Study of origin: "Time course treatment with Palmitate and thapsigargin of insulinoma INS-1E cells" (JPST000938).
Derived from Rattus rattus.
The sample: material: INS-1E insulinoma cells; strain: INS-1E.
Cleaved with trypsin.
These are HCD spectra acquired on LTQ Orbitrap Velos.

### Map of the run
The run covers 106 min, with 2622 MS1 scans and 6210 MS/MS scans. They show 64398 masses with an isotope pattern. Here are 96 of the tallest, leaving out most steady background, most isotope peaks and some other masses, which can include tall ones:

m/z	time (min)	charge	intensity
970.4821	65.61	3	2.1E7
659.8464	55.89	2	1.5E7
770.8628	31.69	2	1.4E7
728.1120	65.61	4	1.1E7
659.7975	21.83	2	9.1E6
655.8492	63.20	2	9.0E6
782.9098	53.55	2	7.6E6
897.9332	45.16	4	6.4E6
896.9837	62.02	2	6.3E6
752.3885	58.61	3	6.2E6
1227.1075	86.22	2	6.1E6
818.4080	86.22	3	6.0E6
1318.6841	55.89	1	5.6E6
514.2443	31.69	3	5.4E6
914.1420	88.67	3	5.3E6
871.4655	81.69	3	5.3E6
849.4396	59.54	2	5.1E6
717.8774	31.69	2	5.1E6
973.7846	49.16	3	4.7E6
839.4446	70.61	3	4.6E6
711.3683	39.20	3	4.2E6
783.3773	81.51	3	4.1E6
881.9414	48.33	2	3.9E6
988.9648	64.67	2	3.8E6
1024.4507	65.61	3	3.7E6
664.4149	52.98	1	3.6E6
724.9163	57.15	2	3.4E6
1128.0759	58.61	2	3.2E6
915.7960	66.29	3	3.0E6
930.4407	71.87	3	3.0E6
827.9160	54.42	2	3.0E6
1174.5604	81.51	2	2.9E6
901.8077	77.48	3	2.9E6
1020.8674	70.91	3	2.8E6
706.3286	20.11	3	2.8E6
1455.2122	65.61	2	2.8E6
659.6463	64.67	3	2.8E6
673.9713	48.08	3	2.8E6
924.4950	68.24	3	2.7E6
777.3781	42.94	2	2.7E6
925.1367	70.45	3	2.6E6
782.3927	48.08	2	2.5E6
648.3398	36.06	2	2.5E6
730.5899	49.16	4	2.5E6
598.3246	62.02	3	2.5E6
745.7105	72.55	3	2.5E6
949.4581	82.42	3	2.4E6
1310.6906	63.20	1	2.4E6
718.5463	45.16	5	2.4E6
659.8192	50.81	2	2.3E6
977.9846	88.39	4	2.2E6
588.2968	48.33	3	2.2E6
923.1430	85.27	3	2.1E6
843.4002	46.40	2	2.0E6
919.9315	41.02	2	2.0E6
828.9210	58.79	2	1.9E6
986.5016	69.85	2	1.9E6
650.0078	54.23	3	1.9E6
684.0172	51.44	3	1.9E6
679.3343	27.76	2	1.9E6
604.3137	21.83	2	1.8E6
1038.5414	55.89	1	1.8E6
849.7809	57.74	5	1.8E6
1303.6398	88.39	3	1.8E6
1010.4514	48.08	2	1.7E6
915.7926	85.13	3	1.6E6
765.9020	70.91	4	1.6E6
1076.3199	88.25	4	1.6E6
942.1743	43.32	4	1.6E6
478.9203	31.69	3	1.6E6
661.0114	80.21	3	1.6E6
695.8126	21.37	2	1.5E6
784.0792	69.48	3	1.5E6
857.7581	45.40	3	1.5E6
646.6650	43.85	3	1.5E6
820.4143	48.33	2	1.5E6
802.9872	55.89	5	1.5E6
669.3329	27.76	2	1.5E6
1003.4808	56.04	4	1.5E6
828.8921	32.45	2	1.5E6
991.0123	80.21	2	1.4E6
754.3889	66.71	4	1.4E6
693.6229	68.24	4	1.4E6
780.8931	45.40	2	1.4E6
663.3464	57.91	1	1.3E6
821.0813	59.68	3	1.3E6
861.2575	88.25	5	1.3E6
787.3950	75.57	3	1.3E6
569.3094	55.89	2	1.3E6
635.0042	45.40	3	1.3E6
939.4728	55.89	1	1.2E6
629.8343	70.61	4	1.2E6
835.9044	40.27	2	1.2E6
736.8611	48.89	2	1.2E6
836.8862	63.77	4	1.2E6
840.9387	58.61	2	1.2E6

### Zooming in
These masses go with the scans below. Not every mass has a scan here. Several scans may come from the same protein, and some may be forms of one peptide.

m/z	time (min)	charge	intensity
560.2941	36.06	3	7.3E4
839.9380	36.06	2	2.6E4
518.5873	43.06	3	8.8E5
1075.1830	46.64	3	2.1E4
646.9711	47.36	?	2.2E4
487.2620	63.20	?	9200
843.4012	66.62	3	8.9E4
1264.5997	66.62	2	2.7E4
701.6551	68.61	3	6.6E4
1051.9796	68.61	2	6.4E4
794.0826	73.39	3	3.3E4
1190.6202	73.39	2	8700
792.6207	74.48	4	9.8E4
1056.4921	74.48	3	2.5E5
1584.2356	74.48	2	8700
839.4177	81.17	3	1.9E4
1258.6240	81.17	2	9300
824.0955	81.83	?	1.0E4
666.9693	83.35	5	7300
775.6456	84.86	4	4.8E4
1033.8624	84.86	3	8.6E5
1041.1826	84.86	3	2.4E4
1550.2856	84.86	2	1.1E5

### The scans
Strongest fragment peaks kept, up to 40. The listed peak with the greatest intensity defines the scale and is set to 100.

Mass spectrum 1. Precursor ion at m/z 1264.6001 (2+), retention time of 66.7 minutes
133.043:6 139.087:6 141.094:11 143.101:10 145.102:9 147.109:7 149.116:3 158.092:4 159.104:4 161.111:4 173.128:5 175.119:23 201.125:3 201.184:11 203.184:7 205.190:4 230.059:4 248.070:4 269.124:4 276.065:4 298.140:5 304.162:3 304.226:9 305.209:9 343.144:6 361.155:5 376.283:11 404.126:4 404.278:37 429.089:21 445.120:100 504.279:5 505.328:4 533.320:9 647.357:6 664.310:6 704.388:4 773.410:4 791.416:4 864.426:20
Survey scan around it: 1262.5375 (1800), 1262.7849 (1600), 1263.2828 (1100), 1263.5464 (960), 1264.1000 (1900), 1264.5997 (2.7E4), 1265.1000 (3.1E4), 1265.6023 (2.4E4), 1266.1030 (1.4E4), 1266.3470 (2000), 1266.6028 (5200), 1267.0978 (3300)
Peptide call: [iTRAQ8plex]-VENGSLC[Carbamidomethyl]DQEIDSIC[Carbamidomethyl]SIER, near certain
From: Phosphatidylinositol 3,4,5-trisphosphate 3-phosphatase and dual-specificity protein phosphatase PTEN (Pten, O54857, Rattus norvegicus)
Fragment ions: 133.043 -> C(cam) immonium, 158.092 -> y1-NH3, 175.119 -> y1, 304.162 -> y2, 305.209 -> intact tag, 343.144 -> internal-SLC[Carbamidomethyl]-H2O, 361.155 -> internal-SLC[Carbamidomethyl], 376.283 -> a1, 404.126 -> internal-C[Carbamidomethyl]DQ, 404.278 -> b1, 504.279 -> y4, 505.328 -> a2, 533.320 -> b2, 647.357 -> b3, 664.310 -> y5, 704.388 -> b4, 773.410 -> b5-H2O, 791.416 -> b5, 864.426 -> y7

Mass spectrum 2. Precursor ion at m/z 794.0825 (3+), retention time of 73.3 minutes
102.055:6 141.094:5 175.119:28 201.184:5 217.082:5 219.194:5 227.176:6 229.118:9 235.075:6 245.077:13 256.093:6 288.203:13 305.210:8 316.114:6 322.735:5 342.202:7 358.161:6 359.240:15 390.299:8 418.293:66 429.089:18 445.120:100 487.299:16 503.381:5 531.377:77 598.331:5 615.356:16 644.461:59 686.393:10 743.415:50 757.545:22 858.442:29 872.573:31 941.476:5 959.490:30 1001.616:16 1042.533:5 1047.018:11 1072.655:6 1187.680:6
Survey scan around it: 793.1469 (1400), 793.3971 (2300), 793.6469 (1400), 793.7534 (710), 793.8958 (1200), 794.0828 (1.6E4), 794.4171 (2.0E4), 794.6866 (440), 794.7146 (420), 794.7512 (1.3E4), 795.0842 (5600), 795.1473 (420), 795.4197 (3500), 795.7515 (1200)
Peptide call: [iTRAQ8plex]-IIILDEADSM[Oxidation]TDGAQQALR, near certain
From: Replication factor C subunit 2 (Rfc2, Q641W4, Rattus norvegicus)
Fragment ions: 102.055 -> E immonium, 175.119 -> y1, 217.082 -> internal-TD, 227.176 -> internal-II, 229.118 -> internal-LD, 235.075 -> internal-SM[Oxidation], 245.077 -> internal-DE, 288.203 -> y2, 305.210 -> intact tag, 316.114 -> internal-DEA, 342.202 -> internal-ILD, 358.161 -> internal-LDE, 359.240 -> y3, 390.299 -> a1, 418.293 -> b1, 487.299 -> y4, 503.381 -> a2, 531.377 -> b2, 598.331 -> y5-NH3, 615.356 -> y5, 644.461 -> b3, 686.393 -> y6, 743.415 -> y7, 757.545 -> b4, 858.442 -> y8, 872.573 -> b5, 941.476 -> y9-H2O, 959.490 -> y9, 1001.616 -> b6, 1042.533 -> y10-CH4SO, 1072.655 -> b7, 1187.680 -> b8

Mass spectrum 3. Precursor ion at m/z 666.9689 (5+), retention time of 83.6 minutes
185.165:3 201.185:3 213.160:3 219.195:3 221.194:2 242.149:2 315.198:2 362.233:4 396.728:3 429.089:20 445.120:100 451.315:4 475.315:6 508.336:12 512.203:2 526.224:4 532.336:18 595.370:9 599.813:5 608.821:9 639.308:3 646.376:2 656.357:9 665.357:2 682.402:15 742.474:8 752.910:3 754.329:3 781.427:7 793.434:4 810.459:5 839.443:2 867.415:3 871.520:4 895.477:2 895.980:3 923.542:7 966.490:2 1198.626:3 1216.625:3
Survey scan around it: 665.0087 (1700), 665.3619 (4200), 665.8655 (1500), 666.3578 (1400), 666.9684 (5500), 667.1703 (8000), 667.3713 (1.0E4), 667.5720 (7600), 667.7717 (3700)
Peptide call: [iTRAQ8plex]-GLGPIEEDTILVIDPNNAEILQSSGK[iTRAQ8plex], near certain
From: Peptidylglycine alpha-amidating monooxygenase (Pam, P14925, Rattus norvegicus)
Fragment ions: 362.233 -> b1, 396.728 -> y5-H2O(2+), 451.315 -> y1, 475.315 -> b2, 508.336 -> y2, 526.224 -> internal-PNNAE, 532.336 -> b3, 595.370 -> y3, 639.308 -> internal-PNNAEI, 682.402 -> y4, 742.474 -> b5, 781.427 -> y12(2+), 793.434 -> y5-NH3, 810.459 -> y5, 871.520 -> b6, 895.477 -> y14(2+), 895.980 -> y14(2+) M+1, 923.542 -> y6, 1198.626 -> b9-H2O, 1216.625 -> b9

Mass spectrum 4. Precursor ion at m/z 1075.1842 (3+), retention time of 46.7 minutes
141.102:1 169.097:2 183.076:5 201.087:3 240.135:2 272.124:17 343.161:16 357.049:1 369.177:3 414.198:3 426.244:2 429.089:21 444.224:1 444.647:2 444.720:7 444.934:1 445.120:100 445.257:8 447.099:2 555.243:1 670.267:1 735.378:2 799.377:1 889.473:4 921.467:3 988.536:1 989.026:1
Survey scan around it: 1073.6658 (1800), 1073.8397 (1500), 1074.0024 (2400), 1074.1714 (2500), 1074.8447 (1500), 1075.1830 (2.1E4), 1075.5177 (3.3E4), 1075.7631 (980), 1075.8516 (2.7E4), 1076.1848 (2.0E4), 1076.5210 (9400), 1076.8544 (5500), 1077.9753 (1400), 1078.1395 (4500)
Peptide call: [Acetyl]-SAAAAPAAEGEDTPTPPASEK[iTRAQ8plex]EPEM[Oxidation]PGPR, very likely
From: Protein DEK (Dek, Q6AXS3, Rattus norvegicus)
Fragment ions: 183.076 -> b2-H2O, 201.087 -> b2, 240.135 -> internal-AAP, 272.124 -> b3, 343.161 -> b4, 369.177 -> internal-PAAE, 414.198 -> b5, 426.244 -> y4, 555.243 -> internal-PAAEGE, 735.378 -> y7-CH4SO, 799.377 -> y7, 889.473 -> y14-CH4SO(2+), 921.467 -> y14(2+)

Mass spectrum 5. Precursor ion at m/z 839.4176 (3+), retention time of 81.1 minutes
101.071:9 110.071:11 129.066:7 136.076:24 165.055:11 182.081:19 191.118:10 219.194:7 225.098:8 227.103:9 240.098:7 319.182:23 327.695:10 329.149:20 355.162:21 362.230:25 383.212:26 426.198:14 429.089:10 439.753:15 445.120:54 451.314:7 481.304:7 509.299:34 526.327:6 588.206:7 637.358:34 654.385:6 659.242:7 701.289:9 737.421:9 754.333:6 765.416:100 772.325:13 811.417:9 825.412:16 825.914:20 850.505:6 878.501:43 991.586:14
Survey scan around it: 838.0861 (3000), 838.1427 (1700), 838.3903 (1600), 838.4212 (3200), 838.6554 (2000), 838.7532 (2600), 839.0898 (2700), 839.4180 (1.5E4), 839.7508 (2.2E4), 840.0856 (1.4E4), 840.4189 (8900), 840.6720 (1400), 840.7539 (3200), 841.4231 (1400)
Peptide call: [iTRAQ8plex]-GFQQILAGDYDHLPEQAFY, near certain
From: ATP synthase F(1) complex catalytic subunit beta, mitochondrial (Atp5f1b, P10719, Rattus norvegicus)
Fragment ions: 101.071 -> Q immonium, 110.071 -> H immonium, 129.066 -> internal-AG, 136.076 -> Y immonium, 182.081 -> y1, 227.103 -> internal-PE, 329.149 -> y2, 355.162 -> internal-PEQ, 362.230 -> b1, 426.198 -> internal-PEQA, 481.304 -> a2, 509.299 -> b2, 637.358 -> b3, 737.421 -> a4, 754.333 -> y6, 765.416 -> b4, 825.412 -> b12(2+), 825.914 -> b12(2+) M+1, 850.505 -> a5, 878.501 -> b5, 991.586 -> b6

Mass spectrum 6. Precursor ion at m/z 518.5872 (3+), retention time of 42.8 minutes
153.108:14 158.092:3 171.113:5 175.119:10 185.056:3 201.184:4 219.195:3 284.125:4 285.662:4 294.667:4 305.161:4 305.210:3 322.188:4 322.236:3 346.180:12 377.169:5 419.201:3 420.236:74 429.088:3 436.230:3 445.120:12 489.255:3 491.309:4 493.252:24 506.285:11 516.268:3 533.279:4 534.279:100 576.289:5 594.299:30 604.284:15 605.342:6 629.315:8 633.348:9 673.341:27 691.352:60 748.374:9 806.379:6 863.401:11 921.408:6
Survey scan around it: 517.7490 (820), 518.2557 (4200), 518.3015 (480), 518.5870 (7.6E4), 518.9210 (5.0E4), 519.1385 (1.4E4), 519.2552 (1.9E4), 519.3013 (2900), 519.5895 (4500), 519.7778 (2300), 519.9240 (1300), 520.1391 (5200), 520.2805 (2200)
Peptide call: [iTRAQ8plex]-DNVDDPTGNFR, near certain
From: Lman2 protein (Lman2, B0BNG3, Rattus norvegicus)
Fragment ions: 158.092 -> y1-NH3, 175.119 -> y1, 305.161 -> y2-NH3, 305.210 -> intact tag, 322.188 -> y2, 346.180 -> y6(2+), 419.201 -> y3-NH3, 420.236 -> b1, 436.230 -> y3, 493.252 -> y4, 506.285 -> a2, 516.268 -> b2-H2O, 534.279 -> b2, 576.289 -> y5-H2O, 594.299 -> y5, 633.348 -> b3, 673.341 -> y6-H2O, 691.352 -> y6, 748.374 -> b4, 806.379 -> y7, 863.401 -> b5, 921.408 -> y8

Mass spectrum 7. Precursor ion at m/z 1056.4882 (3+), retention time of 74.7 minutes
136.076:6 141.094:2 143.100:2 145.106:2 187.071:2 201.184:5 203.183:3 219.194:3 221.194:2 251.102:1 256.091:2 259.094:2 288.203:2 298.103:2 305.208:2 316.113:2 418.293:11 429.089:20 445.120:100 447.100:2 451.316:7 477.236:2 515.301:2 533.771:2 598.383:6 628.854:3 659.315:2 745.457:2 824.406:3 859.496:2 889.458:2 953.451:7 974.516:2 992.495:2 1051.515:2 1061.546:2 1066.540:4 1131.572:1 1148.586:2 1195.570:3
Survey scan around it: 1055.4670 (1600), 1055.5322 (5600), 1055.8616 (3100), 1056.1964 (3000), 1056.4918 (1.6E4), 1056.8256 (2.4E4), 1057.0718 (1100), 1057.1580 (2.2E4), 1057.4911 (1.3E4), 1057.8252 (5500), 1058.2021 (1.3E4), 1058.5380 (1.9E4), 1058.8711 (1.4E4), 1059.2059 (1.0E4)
Peptide call: [iTRAQ8plex]-IGSM[Oxidation]DELEEGESYVC[Carbamidomethyl]SSDNFFK[iTRAQ8plex], near certain
From: Neuronal migration protein doublecortin (Dcx, Q9ESI7, Rattus norvegicus)
Fragment ions: 136.076 -> Y immonium, 298.103 -> internal-EEG-H2O, 305.208 -> intact tag, 316.113 -> internal-EEG, 418.293 -> b1, 451.316 -> y1, 598.383 -> y2, 745.457 -> y3, 824.406 -> b5, 859.496 -> y4, 889.458 -> b6-CH4SO, 953.451 -> b6, 974.516 -> y5, 1061.546 -> y6, 1066.540 -> b7, 1131.572 -> y7-NH3, 1148.586 -> y7, 1195.570 -> b8

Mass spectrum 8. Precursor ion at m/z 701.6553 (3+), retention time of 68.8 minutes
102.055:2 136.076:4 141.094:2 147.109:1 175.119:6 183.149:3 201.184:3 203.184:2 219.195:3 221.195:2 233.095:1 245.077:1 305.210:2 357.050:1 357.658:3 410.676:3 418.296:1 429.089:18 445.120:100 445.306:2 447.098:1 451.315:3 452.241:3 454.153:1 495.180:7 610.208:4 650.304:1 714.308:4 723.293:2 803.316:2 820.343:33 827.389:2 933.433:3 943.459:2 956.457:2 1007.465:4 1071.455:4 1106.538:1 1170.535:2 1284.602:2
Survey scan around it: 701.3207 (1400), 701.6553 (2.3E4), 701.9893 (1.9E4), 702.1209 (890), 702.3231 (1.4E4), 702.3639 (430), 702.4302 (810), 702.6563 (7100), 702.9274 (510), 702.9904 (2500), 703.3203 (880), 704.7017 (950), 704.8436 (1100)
Peptide call: [iTRAQ8plex]-M[Oxidation]M[Oxidation]DLEDVIPLDC[Carbamidomethyl]C[Carbamidomethyl]R, near certain
From: Ubiquitin carboxyl-terminal hydrolase 47 (Usp47, A0A8I6A571, Rattus norvegicus)
Fragment ions: 102.055 -> E immonium, 175.119 -> y1, 305.210 -> intact tag, 410.676 -> y6(2+), 452.241 -> b1, 495.180 -> y3, 610.208 -> y4, 650.304 -> b3-CH4SO, 714.308 -> b3, 723.293 -> y5, 803.316 -> y6-NH3, 820.343 -> y6, 827.389 -> b4, 933.433 -> y7, 1007.465 -> b6-CH4SO, 1071.455 -> b6, 1106.538 -> b7-CH4SO, 1170.535 -> b7

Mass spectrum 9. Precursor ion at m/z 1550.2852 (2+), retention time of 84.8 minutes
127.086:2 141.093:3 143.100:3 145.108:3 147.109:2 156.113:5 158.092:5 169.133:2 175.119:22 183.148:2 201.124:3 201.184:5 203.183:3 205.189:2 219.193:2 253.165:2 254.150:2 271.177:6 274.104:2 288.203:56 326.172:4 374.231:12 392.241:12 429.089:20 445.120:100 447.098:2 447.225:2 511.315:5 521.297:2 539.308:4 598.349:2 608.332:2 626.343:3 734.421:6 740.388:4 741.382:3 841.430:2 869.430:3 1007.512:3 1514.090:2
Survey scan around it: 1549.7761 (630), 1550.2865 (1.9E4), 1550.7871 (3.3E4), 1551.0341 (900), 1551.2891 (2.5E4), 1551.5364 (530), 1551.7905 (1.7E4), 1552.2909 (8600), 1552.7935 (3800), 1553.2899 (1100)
Peptide call: [iTRAQ8plex]-SFSNEC[Carbamidomethyl]LGTIGPVTPLDASDFALDIR, very likely
From: Peptidylglycine alpha-amidating monooxygenase (Pam, P14925, Rattus norvegicus)
Fragment ions: 158.092 -> y1-NH3, 175.119 -> y1, 201.124 -> internal-VT, 254.150 -> internal-GPV, 271.177 -> y2-NH3, 274.104 -> internal-DAS, 288.203 -> y2, 326.172 -> internal-PLD, 392.241 -> b1, 447.225 -> internal-DFAL, 511.315 -> a2, 521.297 -> b2-H2O, 539.308 -> b2, 598.349 -> a3, 608.332 -> b3-H2O, 626.343 -> b3, 734.421 -> y6, 740.388 -> b4, 741.382 -> b4 M+1, 841.430 -> a5, 869.430 -> b5, 1007.512 -> y9

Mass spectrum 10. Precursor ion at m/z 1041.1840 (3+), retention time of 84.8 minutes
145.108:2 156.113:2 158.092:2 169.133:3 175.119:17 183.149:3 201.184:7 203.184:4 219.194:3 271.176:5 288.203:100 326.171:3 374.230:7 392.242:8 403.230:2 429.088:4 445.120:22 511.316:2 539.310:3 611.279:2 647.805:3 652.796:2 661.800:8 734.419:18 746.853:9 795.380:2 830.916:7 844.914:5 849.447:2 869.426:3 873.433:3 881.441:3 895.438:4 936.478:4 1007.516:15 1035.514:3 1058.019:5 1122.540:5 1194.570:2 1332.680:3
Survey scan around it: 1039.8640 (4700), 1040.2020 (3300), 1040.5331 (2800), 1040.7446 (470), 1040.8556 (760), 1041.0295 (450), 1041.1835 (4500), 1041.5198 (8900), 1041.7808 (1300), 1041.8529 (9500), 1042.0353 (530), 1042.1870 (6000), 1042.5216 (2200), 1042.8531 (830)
Peptide call: [iTRAQ8plex]-SFSNEC[Carbamidomethyl]LGTIGPVTPLDASDFALDIR, carrying a sodium ion in place of a proton (+21.982 Da) at an undetermined site, toss-up
From: Peptidylglycine alpha-amidating monooxygenase (Pam, P14925, Rattus norvegicus), if the peptide is right
Fragment ions: 158.092 -> y1-NH3, 175.119 -> y1, 271.176 -> y2-NH3, 288.203 -> y2, 326.171 -> internal-PLD, 392.242 -> b1, 403.230 -> y3, 511.316 -> a2, 539.310 -> b2, 734.419 -> y6, 849.447 -> y7, 936.478 -> y8, 1007.516 -> y9, 1035.514 -> precursor-NH3(3+), 1122.540 -> y10, 1332.680 -> y12

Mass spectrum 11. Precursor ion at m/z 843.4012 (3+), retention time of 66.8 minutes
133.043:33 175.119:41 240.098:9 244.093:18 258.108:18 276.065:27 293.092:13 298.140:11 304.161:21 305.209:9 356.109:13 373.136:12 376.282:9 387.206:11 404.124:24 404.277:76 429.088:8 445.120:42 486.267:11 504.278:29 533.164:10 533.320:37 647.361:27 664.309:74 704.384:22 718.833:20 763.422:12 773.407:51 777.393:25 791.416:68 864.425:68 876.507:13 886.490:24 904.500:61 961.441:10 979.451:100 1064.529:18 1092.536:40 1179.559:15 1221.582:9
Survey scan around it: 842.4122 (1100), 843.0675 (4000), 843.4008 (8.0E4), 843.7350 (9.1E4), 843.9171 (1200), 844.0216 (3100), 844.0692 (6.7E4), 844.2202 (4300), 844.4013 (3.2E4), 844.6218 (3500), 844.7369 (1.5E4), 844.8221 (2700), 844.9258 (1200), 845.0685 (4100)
Same neutral mass as scan 1, in a different charge state and at about the same time. Recurring here: scan 1's b3, b4, b5, y1, y2, y4, y5 and y7.
Peptide call: [iTRAQ8plex]-VENGSLC[Carbamidomethyl]DQEIDSIC[Carbamidomethyl]SIER, near certain
From: Phosphatidylinositol 3,4,5-trisphosphate 3-phosphatase and dual-specificity protein phosphatase PTEN (Pten, O54857, Rattus norvegicus)
Fragment ions: 133.043 -> C(cam) immonium, 175.119 -> y1, 240.098 -> internal-QE-H2O, 244.093 -> internal-EN, 258.108 -> internal-QE, 276.065 -> internal-C[Carbamidomethyl]D, 304.161 -> y2, 305.209 -> intact tag, 373.136 -> internal-DQE, 376.282 -> a1, 404.124 -> internal-C[Carbamidomethyl]DQ, 404.277 -> b1, 486.267 -> y4-H2O, 504.278 -> y4, 533.164 -> internal-C[Carbamidomethyl]DQE, 533.320 -> b2, 647.361 -> b3, 664.309 -> y5, 704.384 -> b4, 763.422 -> a5, 773.407 -> b5-H2O, 777.393 -> y6, 791.416 -> b5, 864.425 -> y7, 876.507 -> a6, 886.490 -> b6-H2O, 904.500 -> b6, 961.441 -> y8-H2O, 979.451 -> y8, 1064.529 -> b7, 1092.536 -> y9, 1179.559 -> b8, 1221.582 -> y10

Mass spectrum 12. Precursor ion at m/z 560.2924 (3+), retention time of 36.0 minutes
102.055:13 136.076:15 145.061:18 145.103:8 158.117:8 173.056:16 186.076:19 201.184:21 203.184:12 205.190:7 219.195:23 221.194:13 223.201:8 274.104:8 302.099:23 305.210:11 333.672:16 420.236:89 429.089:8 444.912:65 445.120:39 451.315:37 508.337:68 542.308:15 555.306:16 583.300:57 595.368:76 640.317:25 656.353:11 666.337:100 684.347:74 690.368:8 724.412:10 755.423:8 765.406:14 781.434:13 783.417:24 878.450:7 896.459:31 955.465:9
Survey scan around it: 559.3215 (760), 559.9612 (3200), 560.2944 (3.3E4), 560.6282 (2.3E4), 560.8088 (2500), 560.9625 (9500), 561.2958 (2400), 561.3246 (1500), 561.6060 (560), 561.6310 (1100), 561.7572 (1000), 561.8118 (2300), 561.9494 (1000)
Peptide call: [iTRAQ8plex]-DYTVDGESGK[iTRAQ8plex], very likely
From: Signal recognition particle subunit SRP68 (Srp68, A0A8I6G2B2, Rattus norvegicus)
Fragment ions: 102.055 -> E immonium, 136.076 -> Y immonium, 145.061 -> internal-SG, 173.056 -> internal-DG, 274.104 -> internal-GES, 302.099 -> internal-DGE, 305.210 -> intact tag, 420.236 -> b1, 451.315 -> y1, 508.337 -> y2, 555.306 -> a2, 583.300 -> b2, 595.368 -> y3, 656.353 -> a3, 666.337 -> b3-H2O, 684.347 -> b3, 724.412 -> y4, 755.423 -> a4, 765.406 -> b4-H2O, 781.434 -> y5, 783.417 -> b4, 878.450 -> y6-H2O, 896.459 -> y6, 955.465 -> b6

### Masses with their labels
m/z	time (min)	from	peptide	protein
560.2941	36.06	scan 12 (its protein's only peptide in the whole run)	[iTRAQ8plex]-DYTVDGESGK[iTRAQ8plex]	Srp68 (rests on one peptide)
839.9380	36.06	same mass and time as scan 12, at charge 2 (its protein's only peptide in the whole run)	[iTRAQ8plex]-DYTVDGESGK[iTRAQ8plex]	Srp68 (rests on one peptide)
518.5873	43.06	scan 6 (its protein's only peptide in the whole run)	[iTRAQ8plex]-DNVDDPTGNFR	Lman2 (rests on one peptide)
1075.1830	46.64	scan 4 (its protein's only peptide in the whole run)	[Acetyl]-SAAAAPAAEGEDTPTPPASEK[iTRAQ8plex]EPEM[Oxidation]PGPR	Dek (rests on one peptide)
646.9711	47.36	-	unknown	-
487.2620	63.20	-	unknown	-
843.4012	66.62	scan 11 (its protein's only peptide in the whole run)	[iTRAQ8plex]-VENGSLC[Carbamidomethyl]DQEIDSIC[Carbamidomethyl]SIER	Pten (rests on one peptide)
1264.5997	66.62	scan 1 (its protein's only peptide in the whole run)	[iTRAQ8plex]-VENGSLC[Carbamidomethyl]DQEIDSIC[Carbamidomethyl]SIER	Pten (rests on one peptide)
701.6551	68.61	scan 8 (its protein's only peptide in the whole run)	[iTRAQ8plex]-M[Oxidation]M[Oxidation]DLEDVIPLDC[Carbamidomethyl]C[Carbamidomethyl]R	Usp47 (rests on one peptide)
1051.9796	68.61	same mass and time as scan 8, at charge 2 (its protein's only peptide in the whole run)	[iTRAQ8plex]-M[Oxidation]M[Oxidation]DLEDVIPLDC[Carbamidomethyl]C[Carbamidomethyl]R	Usp47 (rests on one peptide)
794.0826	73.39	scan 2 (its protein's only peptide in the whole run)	[iTRAQ8plex]-IIILDEADSM[Oxidation]TDGAQQALR	Rfc2 (rests on one peptide)
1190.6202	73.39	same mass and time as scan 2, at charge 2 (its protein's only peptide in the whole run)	[iTRAQ8plex]-IIILDEADSM[Oxidation]TDGAQQALR	Rfc2 (rests on one peptide)
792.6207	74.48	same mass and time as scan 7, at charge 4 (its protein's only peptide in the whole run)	[iTRAQ8plex]-IGSM[Oxidation]DELEEGESYVC[Carbamidomethyl]SSDNFFK[iTRAQ8plex]	Dcx (rests on one peptide)
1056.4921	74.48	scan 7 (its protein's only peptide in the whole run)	[iTRAQ8plex]-IGSM[Oxidation]DELEEGESYVC[Carbamidomethyl]SSDNFFK[iTRAQ8plex]	Dcx (rests on one peptide)
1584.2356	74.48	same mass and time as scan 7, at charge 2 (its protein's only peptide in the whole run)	[iTRAQ8plex]-IGSM[Oxidation]DELEEGESYVC[Carbamidomethyl]SSDNFFK[iTRAQ8plex]	Dcx (rests on one peptide)
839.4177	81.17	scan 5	[iTRAQ8plex]-GFQQILAGDYDHLPEQAFY	Atp5f1b
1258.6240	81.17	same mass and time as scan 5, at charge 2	[iTRAQ8plex]-GFQQILAGDYDHLPEQAFY	Atp5f1b
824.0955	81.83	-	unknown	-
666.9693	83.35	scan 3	[iTRAQ8plex]-GLGPIEEDTILVIDPNNAEILQSSGK[iTRAQ8plex]	Pam
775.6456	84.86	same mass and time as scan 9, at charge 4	[iTRAQ8plex]-SFSNEC[Carbamidomethyl]LGTIGPVTPLDASDFALDIR	Pam
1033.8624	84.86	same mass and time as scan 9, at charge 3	[iTRAQ8plex]-SFSNEC[Carbamidomethyl]LGTIGPVTPLDASDFALDIR	Pam
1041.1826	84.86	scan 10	[iTRAQ8plex]-SFSNEC[Carbamidomethyl]LGTIGPVTPLDASDFALDIR and a sodium ion in place of a proton (+21.982 Da), position not fixed by the fragments (only a guess)	Pam, if the peptide is right
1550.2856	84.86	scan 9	[iTRAQ8plex]-SFSNEC[Carbamidomethyl]LGTIGPVTPLDASDFALDIR	Pam

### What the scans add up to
- Scans 3 and 9: 2 peptides of Peptidylglycine alpha-amidating monooxygenase (Pam, P14925, Rattus norvegicus). These scans cover residues 42-67 and 553-578 of its 976 residues. Scan 10 may belong here too.